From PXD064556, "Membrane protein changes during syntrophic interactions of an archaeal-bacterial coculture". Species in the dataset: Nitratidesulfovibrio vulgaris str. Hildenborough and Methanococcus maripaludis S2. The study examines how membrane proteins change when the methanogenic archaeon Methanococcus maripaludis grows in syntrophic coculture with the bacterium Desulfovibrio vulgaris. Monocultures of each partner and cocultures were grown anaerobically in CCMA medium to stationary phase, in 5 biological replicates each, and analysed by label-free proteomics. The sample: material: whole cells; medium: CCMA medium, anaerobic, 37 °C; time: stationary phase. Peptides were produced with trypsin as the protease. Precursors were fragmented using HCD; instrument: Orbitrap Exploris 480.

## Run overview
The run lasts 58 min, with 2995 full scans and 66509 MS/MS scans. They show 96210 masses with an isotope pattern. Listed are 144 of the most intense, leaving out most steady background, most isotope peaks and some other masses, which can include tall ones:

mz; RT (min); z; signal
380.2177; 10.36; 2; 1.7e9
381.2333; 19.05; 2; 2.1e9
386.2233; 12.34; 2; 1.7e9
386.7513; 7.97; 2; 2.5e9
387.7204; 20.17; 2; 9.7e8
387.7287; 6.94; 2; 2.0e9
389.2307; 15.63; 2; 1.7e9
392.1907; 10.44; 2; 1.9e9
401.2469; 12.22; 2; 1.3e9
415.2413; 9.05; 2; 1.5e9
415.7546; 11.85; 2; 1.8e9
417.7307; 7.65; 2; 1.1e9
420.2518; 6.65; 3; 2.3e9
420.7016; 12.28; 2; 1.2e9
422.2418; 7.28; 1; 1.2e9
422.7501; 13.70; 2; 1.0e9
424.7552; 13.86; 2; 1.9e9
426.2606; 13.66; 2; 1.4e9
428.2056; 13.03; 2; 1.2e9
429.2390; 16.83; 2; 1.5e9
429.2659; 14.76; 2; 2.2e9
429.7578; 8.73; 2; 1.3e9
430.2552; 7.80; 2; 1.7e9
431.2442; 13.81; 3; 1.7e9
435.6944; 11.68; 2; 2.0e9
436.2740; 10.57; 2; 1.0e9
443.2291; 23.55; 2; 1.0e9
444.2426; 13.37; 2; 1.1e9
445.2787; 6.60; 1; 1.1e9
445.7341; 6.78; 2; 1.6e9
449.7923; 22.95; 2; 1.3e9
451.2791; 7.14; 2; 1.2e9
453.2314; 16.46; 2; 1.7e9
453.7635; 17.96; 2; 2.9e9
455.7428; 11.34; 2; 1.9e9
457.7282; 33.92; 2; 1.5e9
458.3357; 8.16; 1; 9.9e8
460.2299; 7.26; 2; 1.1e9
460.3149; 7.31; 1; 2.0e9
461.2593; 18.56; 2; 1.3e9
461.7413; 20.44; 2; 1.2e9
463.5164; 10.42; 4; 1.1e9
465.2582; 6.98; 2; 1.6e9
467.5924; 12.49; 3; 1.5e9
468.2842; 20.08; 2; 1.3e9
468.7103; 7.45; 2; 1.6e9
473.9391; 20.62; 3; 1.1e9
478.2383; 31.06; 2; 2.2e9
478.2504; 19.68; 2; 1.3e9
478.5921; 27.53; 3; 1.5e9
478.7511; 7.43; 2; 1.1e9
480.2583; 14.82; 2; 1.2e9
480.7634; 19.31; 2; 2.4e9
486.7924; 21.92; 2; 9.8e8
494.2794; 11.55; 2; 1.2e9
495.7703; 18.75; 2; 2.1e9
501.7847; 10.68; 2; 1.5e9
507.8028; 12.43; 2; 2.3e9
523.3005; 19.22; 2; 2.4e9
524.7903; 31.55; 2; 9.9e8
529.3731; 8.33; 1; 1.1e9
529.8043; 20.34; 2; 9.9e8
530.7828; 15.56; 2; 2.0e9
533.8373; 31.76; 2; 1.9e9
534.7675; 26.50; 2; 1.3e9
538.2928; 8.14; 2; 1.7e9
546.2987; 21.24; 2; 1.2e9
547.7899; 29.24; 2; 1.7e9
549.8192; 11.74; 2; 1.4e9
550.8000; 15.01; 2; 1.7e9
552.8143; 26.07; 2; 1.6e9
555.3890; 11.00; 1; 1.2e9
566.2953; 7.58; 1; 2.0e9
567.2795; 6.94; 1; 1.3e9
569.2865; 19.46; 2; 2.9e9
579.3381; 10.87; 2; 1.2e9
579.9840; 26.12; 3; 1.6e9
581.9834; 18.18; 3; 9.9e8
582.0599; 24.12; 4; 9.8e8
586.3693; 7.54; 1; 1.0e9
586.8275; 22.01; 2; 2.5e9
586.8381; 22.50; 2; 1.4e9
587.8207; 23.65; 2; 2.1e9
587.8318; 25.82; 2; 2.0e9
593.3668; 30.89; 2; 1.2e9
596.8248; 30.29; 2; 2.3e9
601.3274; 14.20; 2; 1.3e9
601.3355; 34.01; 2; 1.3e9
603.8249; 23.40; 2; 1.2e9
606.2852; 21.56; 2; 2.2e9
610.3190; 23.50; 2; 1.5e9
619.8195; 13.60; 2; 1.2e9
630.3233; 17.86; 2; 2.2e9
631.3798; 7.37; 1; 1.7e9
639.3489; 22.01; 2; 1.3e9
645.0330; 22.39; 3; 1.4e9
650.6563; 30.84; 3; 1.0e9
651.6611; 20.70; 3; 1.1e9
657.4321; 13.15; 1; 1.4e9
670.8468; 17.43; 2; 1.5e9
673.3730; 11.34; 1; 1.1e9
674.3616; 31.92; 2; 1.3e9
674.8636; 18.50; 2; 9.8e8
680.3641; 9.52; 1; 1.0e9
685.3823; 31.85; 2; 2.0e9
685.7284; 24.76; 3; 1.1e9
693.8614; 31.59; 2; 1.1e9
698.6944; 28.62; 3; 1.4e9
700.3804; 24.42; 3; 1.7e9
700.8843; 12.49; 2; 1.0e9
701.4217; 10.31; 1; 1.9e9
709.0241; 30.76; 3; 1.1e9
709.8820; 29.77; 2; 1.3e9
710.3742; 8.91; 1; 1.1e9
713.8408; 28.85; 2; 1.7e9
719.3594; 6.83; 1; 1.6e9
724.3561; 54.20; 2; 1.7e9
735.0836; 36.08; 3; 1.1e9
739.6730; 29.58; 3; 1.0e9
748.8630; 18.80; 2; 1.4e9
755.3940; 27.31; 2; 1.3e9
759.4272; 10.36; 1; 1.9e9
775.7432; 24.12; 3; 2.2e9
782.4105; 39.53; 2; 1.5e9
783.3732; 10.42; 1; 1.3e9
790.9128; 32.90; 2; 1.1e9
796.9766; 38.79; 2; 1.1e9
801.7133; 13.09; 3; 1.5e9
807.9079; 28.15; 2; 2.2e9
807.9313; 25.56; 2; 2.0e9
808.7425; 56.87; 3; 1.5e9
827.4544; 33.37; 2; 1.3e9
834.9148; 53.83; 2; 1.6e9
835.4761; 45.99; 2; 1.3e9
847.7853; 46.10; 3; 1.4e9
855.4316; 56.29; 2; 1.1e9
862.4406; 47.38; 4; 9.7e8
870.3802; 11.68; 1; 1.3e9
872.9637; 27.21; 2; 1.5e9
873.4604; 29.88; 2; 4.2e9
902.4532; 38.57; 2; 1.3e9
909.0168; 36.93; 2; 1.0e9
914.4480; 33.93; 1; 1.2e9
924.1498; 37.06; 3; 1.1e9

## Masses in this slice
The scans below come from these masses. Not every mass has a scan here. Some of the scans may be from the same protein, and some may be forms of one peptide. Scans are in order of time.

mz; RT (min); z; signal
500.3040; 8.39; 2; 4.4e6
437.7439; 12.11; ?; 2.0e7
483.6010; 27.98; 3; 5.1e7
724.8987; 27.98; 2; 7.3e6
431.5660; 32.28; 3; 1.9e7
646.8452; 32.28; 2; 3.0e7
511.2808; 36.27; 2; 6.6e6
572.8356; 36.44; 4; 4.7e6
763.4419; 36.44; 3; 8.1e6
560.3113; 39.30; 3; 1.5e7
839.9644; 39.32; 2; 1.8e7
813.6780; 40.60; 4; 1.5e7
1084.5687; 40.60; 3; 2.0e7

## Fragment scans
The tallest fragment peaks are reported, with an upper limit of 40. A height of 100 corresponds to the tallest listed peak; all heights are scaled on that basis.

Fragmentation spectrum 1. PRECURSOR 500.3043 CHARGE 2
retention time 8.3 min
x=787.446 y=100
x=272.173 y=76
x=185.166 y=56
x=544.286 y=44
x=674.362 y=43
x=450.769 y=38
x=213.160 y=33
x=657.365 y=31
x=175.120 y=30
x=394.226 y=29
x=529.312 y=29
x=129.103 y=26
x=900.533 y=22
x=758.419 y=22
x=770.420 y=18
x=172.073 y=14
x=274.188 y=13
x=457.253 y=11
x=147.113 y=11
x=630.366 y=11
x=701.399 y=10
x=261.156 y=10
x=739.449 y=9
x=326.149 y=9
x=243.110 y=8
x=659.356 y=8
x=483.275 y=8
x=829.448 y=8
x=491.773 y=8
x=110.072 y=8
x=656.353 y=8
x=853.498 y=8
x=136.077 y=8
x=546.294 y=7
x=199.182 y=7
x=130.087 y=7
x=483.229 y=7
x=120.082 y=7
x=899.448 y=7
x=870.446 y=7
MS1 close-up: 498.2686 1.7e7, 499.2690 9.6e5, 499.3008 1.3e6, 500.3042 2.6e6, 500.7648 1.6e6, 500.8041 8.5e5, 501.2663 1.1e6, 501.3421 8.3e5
Marked peaks: 129.103: y1-18, 130.087: y1-17, 147.113: y1, 185.166: a2, 213.160: b2, 261.156: y2, 394.226: y6^2, 450.769: y7^2, 656.353: y5-18, 674.362: y5, 739.449: b6, 770.420: y6-17, 787.446: y6, 853.498: b7, 900.533: y7
Best candidate: VLIQRENK (confidence 0.99)
Protein: Chaperone protein HtpG (htpG, Q728G0, Nitratidesulfovibrio vulgaris)

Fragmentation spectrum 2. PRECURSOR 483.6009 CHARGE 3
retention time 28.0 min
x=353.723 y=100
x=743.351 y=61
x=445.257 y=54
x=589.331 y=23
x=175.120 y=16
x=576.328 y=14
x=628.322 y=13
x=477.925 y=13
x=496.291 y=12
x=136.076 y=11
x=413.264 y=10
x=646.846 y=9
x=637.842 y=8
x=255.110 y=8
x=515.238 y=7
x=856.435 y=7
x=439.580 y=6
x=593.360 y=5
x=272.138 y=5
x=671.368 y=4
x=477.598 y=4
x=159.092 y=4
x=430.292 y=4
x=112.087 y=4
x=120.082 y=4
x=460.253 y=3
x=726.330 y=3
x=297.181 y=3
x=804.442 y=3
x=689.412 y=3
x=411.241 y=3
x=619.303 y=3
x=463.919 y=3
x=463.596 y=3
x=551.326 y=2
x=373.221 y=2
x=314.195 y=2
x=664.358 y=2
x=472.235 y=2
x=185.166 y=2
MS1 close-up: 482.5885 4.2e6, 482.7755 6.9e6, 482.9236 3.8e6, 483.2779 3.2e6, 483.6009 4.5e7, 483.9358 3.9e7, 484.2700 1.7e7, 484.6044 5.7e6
Marked peaks: 112.087: imm(R-17), 136.076: imm(Y), 159.092: imm(W), 175.120: y1, 255.110: b2-17, 272.138: b2, 297.181: y4^2, 314.195: y2-17, 353.723: y5^2, 411.241: y6^2, 413.264: y3-17, 430.292: y3, 445.257: y10^3, 477.598: p-18^3, 477.925: p-17^3, 496.291: y8^2, 515.238: b4, 576.328: y4-17, 589.331: y9^2, 593.360: y4, 628.322: b5, 637.842: b10^2, 689.412: y5-17, 726.330: b6-17, 743.351: b6, 804.442: y6-17, 856.435: b7
Best candidate: DRWGLDLYVRR (confidence 0.99)
Protein: Chaperone protein HtpG (htpG, Q728G0, Nitratidesulfovibrio vulgaris)

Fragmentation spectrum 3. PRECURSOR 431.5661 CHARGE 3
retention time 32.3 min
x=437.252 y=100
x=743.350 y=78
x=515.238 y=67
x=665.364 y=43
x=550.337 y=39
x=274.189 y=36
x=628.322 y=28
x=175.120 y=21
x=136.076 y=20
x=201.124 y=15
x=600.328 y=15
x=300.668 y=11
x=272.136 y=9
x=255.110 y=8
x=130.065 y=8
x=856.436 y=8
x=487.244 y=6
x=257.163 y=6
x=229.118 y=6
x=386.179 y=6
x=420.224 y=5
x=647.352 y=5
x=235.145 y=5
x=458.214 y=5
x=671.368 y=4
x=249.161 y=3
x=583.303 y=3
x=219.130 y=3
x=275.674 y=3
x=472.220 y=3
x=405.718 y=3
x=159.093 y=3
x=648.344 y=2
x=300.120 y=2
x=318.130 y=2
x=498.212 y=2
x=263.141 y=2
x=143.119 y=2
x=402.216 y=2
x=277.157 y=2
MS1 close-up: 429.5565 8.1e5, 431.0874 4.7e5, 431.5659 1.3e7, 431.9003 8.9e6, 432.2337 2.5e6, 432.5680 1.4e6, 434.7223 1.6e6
Against scan 2, this peptide measures about 156.10 Da lighter. Recurring here: that scan's b2, b4, b5, b6, b7 and y1. Shifted by that mass, divided by the ion's charge: scan 2's y3 to 274.189 (y2 here), y4 to 437.252 (y3 here), y4^2 to 219.130 (y3^2 here), y5^2 to 275.674 (y4^2 here).
Marked peaks: 136.076: imm(Y), 159.093: imm(W), 175.120: y1, 201.124: internal-LD-28, 219.130: y3^2, 229.118: internal-LD, 235.145: internal-YV-28, 249.161: internal-LY-28, 255.110: b2-17, 257.163: y2-17, 263.141: internal-YV, 272.136: b2, 274.189: y2, 275.674: y4^2, 277.157: internal-LY, 420.224: y3-17, 437.252: y3, 458.214: b3, 472.220: internal-WGLD, 487.244: a4, 498.212: b4-17, 515.238: b4, 550.337: y4, 600.328: a5, 628.322: b5, 647.352: y5-18, 665.364: y5, 743.350: b6, 856.436: b7
Best candidate: DRWGLDLYVR (confidence 0.99)
Protein: Chaperone protein HtpG (htpG, Q728G0, Nitratidesulfovibrio vulgaris)

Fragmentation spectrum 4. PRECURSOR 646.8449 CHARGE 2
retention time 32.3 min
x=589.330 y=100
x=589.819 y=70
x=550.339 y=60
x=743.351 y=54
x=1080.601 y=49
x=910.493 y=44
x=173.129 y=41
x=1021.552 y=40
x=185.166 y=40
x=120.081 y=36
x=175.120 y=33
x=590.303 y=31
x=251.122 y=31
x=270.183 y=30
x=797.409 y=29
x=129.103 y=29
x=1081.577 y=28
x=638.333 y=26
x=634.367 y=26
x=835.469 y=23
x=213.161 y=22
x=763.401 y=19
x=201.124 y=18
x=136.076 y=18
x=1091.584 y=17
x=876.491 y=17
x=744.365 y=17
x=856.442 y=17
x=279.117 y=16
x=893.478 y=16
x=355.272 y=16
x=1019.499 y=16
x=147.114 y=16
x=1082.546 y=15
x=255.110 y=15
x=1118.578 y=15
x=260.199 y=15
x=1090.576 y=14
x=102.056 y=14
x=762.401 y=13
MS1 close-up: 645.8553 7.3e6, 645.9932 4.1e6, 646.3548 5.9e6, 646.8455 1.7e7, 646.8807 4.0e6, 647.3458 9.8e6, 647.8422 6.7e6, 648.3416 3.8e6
Same neutral mass as scan 3, at another charge and at about the same time. The peaks in common include that scan's b6, b7, y1 and y4.
Marked peaks: 136.076: imm(Y), 175.120: y1, 255.110: b2-17, 550.339: y4, 589.330: y9^2, 638.333: p-17^2, 743.351: b6, 835.469: y7, 856.442: b7, 1019.499: b8, 1021.552: y8, 1090.576: a9, 1091.584: a9 isotope, 1118.578: b9
Best candidate: DRWGLDLYVR (confidence 0.99)
Protein: Chaperone protein HtpG (htpG, Q728G0, Nitratidesulfovibrio vulgaris)

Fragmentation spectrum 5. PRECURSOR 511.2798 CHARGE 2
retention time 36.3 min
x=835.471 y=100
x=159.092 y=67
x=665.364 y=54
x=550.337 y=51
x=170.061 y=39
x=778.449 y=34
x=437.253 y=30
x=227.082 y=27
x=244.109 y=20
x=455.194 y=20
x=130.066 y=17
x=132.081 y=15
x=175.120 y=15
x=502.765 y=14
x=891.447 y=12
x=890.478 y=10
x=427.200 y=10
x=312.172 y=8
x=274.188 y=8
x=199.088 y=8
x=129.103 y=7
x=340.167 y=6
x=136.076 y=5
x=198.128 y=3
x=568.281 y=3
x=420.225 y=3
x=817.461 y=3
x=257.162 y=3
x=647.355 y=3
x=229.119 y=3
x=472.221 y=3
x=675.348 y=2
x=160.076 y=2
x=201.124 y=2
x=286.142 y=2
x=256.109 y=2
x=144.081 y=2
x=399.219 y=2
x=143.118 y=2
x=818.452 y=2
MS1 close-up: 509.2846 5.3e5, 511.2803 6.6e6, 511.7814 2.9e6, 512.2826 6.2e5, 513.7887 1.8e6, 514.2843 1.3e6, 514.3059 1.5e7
Against scan 4, this peptide measures about 271.13 Da lighter. Recurring here: that scan's y1, y4 and y7. Shifted by that mass: scan 4's b6 to 472.221 (b4 here).
Marked peaks: 136.076: imm(Y), 159.092: imm(W), 175.120: y1, 201.124: internal-LD-28, 229.119: internal-LD, 244.109: b2, 257.162: y2-17, 274.188: y2, 286.142: internal-GLD, 420.225: y3-17, 437.253: y3, 472.221: b4, 502.765: p-17^2, 550.337: y4, 647.355: y5-18, 665.364: y5, 778.449: y6, 817.461: y7-18, 835.471: y7
Best candidate: WGLDLYVR (confidence 0.99)
Protein: Chaperone protein HtpG (htpG, Q728G0, Nitratidesulfovibrio vulgaris)

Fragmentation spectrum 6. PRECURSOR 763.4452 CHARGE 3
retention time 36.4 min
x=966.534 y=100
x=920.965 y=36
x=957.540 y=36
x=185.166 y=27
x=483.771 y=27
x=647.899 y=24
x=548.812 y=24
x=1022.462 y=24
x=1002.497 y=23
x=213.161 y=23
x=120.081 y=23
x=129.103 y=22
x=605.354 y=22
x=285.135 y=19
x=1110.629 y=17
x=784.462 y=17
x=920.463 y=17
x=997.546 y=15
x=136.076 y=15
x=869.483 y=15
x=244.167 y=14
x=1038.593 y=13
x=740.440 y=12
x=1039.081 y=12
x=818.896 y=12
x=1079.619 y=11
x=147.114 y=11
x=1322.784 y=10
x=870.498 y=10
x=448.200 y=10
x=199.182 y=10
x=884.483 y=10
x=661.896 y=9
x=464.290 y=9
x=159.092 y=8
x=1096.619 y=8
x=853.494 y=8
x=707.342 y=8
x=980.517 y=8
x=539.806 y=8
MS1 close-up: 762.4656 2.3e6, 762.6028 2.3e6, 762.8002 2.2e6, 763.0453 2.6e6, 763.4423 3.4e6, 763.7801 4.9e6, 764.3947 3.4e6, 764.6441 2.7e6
Against scan 1, this peptide measures about 1288.72 Da heavier. The peaks in common include scan 1's b2, b7 and y1. Shifted by that mass, divided by the ion's charge: scan 1's y6^2 to 1038.593 (y17^2 here).
Marked peaks: 120.081: imm(F), 129.103: y1-18, 136.076: imm(Y), 147.114: y1, 185.166: a2, 213.161: b2, 464.290: y4, 483.771: y8^2, 539.806: b9-18^2, 548.812: b9^2, 605.354: b10^2, 661.896: b11^2, 707.342: internal-PEYLGF, 740.440: y6, 853.494: b7, 869.483: y7, 966.534: y8, 1038.593: y17^2, 1079.619: y9, 1096.619: b9, 1322.784: b11
Best candidate: VLIQRENKDLLPEYLGFLK (confidence 0.99)
Protein: Chaperone protein HtpG (htpG, Q728G0, Nitratidesulfovibrio vulgaris)

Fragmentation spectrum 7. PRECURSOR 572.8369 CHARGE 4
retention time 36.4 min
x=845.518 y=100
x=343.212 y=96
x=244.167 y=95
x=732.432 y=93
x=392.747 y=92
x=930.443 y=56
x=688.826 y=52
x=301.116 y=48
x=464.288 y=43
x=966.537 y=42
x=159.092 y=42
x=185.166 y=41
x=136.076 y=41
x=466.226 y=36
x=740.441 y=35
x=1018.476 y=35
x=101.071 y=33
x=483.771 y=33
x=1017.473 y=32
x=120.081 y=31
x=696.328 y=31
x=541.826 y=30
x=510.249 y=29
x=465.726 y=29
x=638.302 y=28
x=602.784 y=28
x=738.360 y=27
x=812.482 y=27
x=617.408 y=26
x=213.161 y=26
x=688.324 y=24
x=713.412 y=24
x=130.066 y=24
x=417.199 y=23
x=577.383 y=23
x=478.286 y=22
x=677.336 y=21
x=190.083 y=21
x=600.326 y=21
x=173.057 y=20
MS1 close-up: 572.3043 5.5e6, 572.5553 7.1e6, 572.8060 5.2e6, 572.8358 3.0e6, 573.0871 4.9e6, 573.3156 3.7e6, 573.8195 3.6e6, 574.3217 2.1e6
Same neutral mass as scan 6, in a different charge state and at about the same time. Recurring here: scan 6's b2, y4, y6, y8 and y8^2.
Marked peaks: 101.071: imm(Q), 120.081: imm(F), 136.076: imm(Y), 185.166: a2, 213.161: b2, 464.288: y4, 483.771: y8^2, 740.441: y6, 966.537: y8
Best candidate: VLIQRENKDLLPEYLGFLK (confidence 0.60)
Protein: Chaperone protein HtpG (htpG, Q728G0, Nitratidesulfovibrio vulgaris), if the peptide is right
Probably co-isolated: RKEWIVVTAWSPHWMFGR/4 at m/z 572.30, with 510.249: y4, 600.326: b4, 696.328: y5, 713.412: b5, 812.482: b6, 930.443: y7, 1017.473: y8

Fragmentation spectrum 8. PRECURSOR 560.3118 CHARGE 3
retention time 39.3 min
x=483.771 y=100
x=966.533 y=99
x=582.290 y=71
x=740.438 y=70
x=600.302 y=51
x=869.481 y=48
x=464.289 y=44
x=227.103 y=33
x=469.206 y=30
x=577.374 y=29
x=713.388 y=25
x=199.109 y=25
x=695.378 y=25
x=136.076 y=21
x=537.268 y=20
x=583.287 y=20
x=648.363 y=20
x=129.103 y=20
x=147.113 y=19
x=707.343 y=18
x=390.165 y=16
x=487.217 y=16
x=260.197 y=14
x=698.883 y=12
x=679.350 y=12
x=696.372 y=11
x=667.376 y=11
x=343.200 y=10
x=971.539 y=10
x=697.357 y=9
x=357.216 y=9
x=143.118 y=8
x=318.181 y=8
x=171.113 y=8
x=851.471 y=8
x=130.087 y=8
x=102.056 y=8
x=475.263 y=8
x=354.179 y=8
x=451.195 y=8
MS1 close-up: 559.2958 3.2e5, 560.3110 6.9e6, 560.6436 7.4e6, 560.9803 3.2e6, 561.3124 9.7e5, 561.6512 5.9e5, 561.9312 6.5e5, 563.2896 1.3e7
Compared with scan 6, this peptide measures about 609.40 Da lighter. The peaks in common include scan 6's y1, y4, y6, y7, y8 and y8^2. Shifted by that mass: scan 6's b9 to 487.217 (b4 here), b11 to 713.388 (b6 here).
Marked peaks: 102.056: a1, 129.103: y1-18, 130.087: y1-17, 136.076: imm(Y), 143.118: internal-LG-28, 147.113: y1, 171.113: internal-LG, 199.109: internal-PE-28, 227.103: internal-PE, 260.197: y2, 318.181: internal-LGF, 354.179: b3-18, 357.216: internal-KDL, 390.165: internal-PEY, 464.289: y4, 469.206: b4-18, 483.771: y8^2, 487.217: b4, 577.374: y5, 582.290: b5-18, 600.302: b5, 695.378: b6-18, 707.343: internal-PEYLGF, 713.388: b6, 740.438: y6, 851.471: y7-18, 869.481: y7, 966.533: y8
Best candidate: ENKDLLPEYLGFLK (confidence 0.99)
Protein: Chaperone protein HtpG (htpG, Q728G0, Nitratidesulfovibrio vulgaris)

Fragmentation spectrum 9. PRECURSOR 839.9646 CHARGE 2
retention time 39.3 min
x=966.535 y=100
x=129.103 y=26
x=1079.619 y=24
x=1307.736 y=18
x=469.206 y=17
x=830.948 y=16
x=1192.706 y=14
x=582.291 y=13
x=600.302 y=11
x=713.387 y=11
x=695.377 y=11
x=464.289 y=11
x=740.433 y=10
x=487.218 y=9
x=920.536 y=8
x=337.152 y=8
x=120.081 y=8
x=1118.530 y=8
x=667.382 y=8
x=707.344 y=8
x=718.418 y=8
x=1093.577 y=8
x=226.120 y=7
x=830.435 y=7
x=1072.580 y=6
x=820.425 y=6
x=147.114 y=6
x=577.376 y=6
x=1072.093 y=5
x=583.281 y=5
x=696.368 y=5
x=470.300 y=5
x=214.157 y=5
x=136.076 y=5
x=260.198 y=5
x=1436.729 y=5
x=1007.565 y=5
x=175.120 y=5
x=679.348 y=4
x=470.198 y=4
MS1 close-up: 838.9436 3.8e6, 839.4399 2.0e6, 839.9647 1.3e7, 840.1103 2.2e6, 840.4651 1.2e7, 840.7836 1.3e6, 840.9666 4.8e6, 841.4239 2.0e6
The same neutral mass as scan 8, in a different charge state and at about the same time. Shared peaks include scan 8's b5, b6, y1, y2, y4, y5, y6 and y8.
Marked peaks: 120.081: imm(F), 129.103: y1-18, 136.076: imm(Y), 147.114: y1, 260.198: y2, 464.289: y4, 469.206: b4-18, 470.300: internal-KDLL, 487.218: b4, 577.376: y5, 582.291: b5-18, 583.281: b5-17, 600.302: b5, 695.377: b6-18, 707.344: internal-PEYLGF, 713.387: b6, 718.418: y12^2, 740.433: y6, 830.948: p-18^2, 966.535: y8, 1079.619: y9, 1192.706: y10, 1307.736: y11
Best candidate: ENKDLLPEYLGFLK (confidence 0.99)
Protein: Chaperone protein HtpG (htpG, Q728G0, Nitratidesulfovibrio vulgaris)

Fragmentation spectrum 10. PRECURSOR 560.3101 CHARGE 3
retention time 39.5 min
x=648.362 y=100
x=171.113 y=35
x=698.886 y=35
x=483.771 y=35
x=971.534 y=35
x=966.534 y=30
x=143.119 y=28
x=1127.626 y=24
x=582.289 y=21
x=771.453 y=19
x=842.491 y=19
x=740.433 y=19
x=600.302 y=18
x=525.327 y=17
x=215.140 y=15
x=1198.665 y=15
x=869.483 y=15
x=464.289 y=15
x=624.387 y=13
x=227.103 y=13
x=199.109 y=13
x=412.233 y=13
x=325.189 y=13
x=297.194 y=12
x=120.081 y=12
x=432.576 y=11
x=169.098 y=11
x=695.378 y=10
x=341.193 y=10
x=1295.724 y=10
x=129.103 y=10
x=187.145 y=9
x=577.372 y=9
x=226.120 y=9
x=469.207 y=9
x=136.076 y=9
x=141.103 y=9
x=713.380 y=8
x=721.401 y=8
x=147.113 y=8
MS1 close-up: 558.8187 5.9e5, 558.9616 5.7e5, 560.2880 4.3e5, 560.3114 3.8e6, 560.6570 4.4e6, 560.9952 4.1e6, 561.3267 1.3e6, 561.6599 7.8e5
The same precursor as scan 8 and at about the same time. The peaks in common include scan 8's b6, y1, y4, y5, y6, y7, y8 and y8^2.
Marked peaks: 120.081: imm(F), 129.103: y1-18, 136.076: imm(Y), 147.113: y1, 464.289: y4, 469.207: b4-18, 483.771: y8^2, 577.372: y5, 582.289: b5-18, 600.302: b5, 695.378: b6-18, 713.380: b6, 740.433: y6, 869.483: y7, 966.534: y8
Best candidate: ENKDLLPEYLGFLK (confidence 0.99)
Protein: Chaperone protein HtpG (htpG, Q728G0, Nitratidesulfovibrio vulgaris)
Probably co-isolated: VAITPAGVEAFVLAGHK/3 at m/z 560.66, with 171.113: b2, 341.193: y3, 412.233: y4, 624.387: y6, 771.453: y7, 842.491: y8, 971.534: y9, 1127.626: y11, 1198.665: y12, 1295.724: y13

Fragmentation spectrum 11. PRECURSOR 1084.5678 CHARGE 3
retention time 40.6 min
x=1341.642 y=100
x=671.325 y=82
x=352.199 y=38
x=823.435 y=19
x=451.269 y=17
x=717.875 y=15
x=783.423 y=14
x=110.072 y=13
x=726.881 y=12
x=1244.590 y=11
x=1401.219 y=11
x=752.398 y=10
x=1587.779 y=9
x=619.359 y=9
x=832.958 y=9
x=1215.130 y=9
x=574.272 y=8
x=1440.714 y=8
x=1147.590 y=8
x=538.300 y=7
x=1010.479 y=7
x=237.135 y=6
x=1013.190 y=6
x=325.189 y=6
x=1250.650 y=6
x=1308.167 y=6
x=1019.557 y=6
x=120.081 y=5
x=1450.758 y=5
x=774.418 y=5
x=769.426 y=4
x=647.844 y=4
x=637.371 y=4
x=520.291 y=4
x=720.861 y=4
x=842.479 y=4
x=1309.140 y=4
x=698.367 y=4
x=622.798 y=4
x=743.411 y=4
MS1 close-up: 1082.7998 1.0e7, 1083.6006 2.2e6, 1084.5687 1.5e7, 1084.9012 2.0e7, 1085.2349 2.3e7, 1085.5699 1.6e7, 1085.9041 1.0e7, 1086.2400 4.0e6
Marked peaks: 110.072: imm(H), 120.081: imm(F), 237.135: internal-HV, 325.189: internal-PVQ, 352.199: b3, 451.269: b4, 520.291: b5-18, 538.300: b5, 574.272: y10^2, 619.359: b6-18, 622.798: y11^2, 637.371: b6, 647.844: b12^2, 671.325: y12^2, 698.367: b13^2, 717.875: b14-18^2, 720.861: y13^2, 726.881: b14^2, 752.398: b7, 774.418: b15-18^2, 783.423: b15^2, 823.435: b8, 832.958: b16^2, 1010.479: y9, 1013.190: y28^3, 1019.557: b10, 1215.130: y22^2, 1244.590: y11, 1250.650: y23^2, 1308.167: y24^2, 1341.642: y12, 1401.219: y26^2, 1440.714: y13, 1450.758: y27^2, 1587.779: y14
Best candidate: TLHVSVDAPVQFTGLVFVPPHGQEVFSMGR (confidence 0.99)
Protein: Chaperone protein HtpG (htpG, Q728G0, Nitratidesulfovibrio vulgaris)

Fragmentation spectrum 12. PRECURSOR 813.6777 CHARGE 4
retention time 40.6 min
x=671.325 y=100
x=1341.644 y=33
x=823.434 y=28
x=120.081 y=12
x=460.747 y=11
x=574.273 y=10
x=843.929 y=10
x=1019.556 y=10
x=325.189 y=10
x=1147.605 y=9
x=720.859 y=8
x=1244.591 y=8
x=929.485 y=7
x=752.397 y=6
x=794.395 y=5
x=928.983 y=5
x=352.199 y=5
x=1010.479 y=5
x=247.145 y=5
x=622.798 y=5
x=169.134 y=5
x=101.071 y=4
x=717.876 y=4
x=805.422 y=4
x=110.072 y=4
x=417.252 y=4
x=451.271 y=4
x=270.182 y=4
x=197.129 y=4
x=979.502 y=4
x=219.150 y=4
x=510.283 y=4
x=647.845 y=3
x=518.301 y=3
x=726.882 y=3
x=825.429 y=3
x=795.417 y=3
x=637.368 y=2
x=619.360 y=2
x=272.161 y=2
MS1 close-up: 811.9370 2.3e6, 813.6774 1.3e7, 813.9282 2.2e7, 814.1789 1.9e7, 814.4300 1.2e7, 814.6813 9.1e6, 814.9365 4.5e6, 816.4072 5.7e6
The same neutral mass as scan 11, at another charge and at about the same time. Recurring here: scan 11's b14^2, y9, y10^2, y11, y11^2, y12, y12^2 and y13^2.
Marked peaks: 101.071: imm(Q), 110.072: imm(H), 120.081: imm(F), 197.129: b2-18, 219.150: internal-VF-28, 247.145: internal-VF, 270.182: internal-GLV, 272.161: internal-TGL, 325.189: internal-PVQ, 352.199: b3, 417.252: internal-GLVF, 451.271: b4, 460.747: b9^2, 510.283: b10^2, 574.273: y10^2, 619.360: b6-18, 622.798: y11^2, 637.368: b6, 647.845: b12^2, 671.325: y12^2, 717.876: b14-18^2, 720.859: y13^2, 726.882: b14^2, 752.397: b7, 794.395: y14^2, 805.422: b8-18, 823.434: b8, 843.929: y15^2, 928.983: y17^2, 929.485: y17^2 isotope, 979.502: y18^2, 1010.479: y9, 1019.556: b10, 1244.591: y11, 1341.644: y12
Best candidate: TLHVSVDAPVQFTGLVFVPPHGQEVFSMGR (confidence 0.99)
Protein: Chaperone protein HtpG (htpG, Q728G0, Nitratidesulfovibrio vulgaris)

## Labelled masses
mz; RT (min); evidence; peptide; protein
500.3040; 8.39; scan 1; VLIQRENK; htpG
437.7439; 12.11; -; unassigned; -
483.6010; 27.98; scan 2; DRWGLDLYVRR; htpG
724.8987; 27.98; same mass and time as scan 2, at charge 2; DRWGLDLYVRR; htpG
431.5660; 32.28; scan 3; DRWGLDLYVR; htpG
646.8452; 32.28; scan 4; DRWGLDLYVR; htpG
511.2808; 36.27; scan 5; WGLDLYVR; htpG
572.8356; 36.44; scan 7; VLIQRENKDLLPEYLGFLK (uncertain); htpG, if the peptide is right
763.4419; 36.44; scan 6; VLIQRENKDLLPEYLGFLK; htpG
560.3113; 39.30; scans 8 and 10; ENKDLLPEYLGFLK; htpG
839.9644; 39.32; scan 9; ENKDLLPEYLGFLK; htpG
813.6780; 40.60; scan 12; TLHVSVDAPVQFTGLVFVPPHGQEVFSMGR; htpG
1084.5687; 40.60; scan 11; TLHVSVDAPVQFTGLVFVPPHGQEVFSMGR; htpG

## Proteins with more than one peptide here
- Scans 1, 2, 3, 4, 5, 6, 8, 9, 10, 11 and 12: 7 peptides of Chaperone protein HtpG (htpG, Q728G0, Nitratidesulfovibrio vulgaris). These scans cover residues 257-316 of its 637 residues. Scan 7 may belong here too.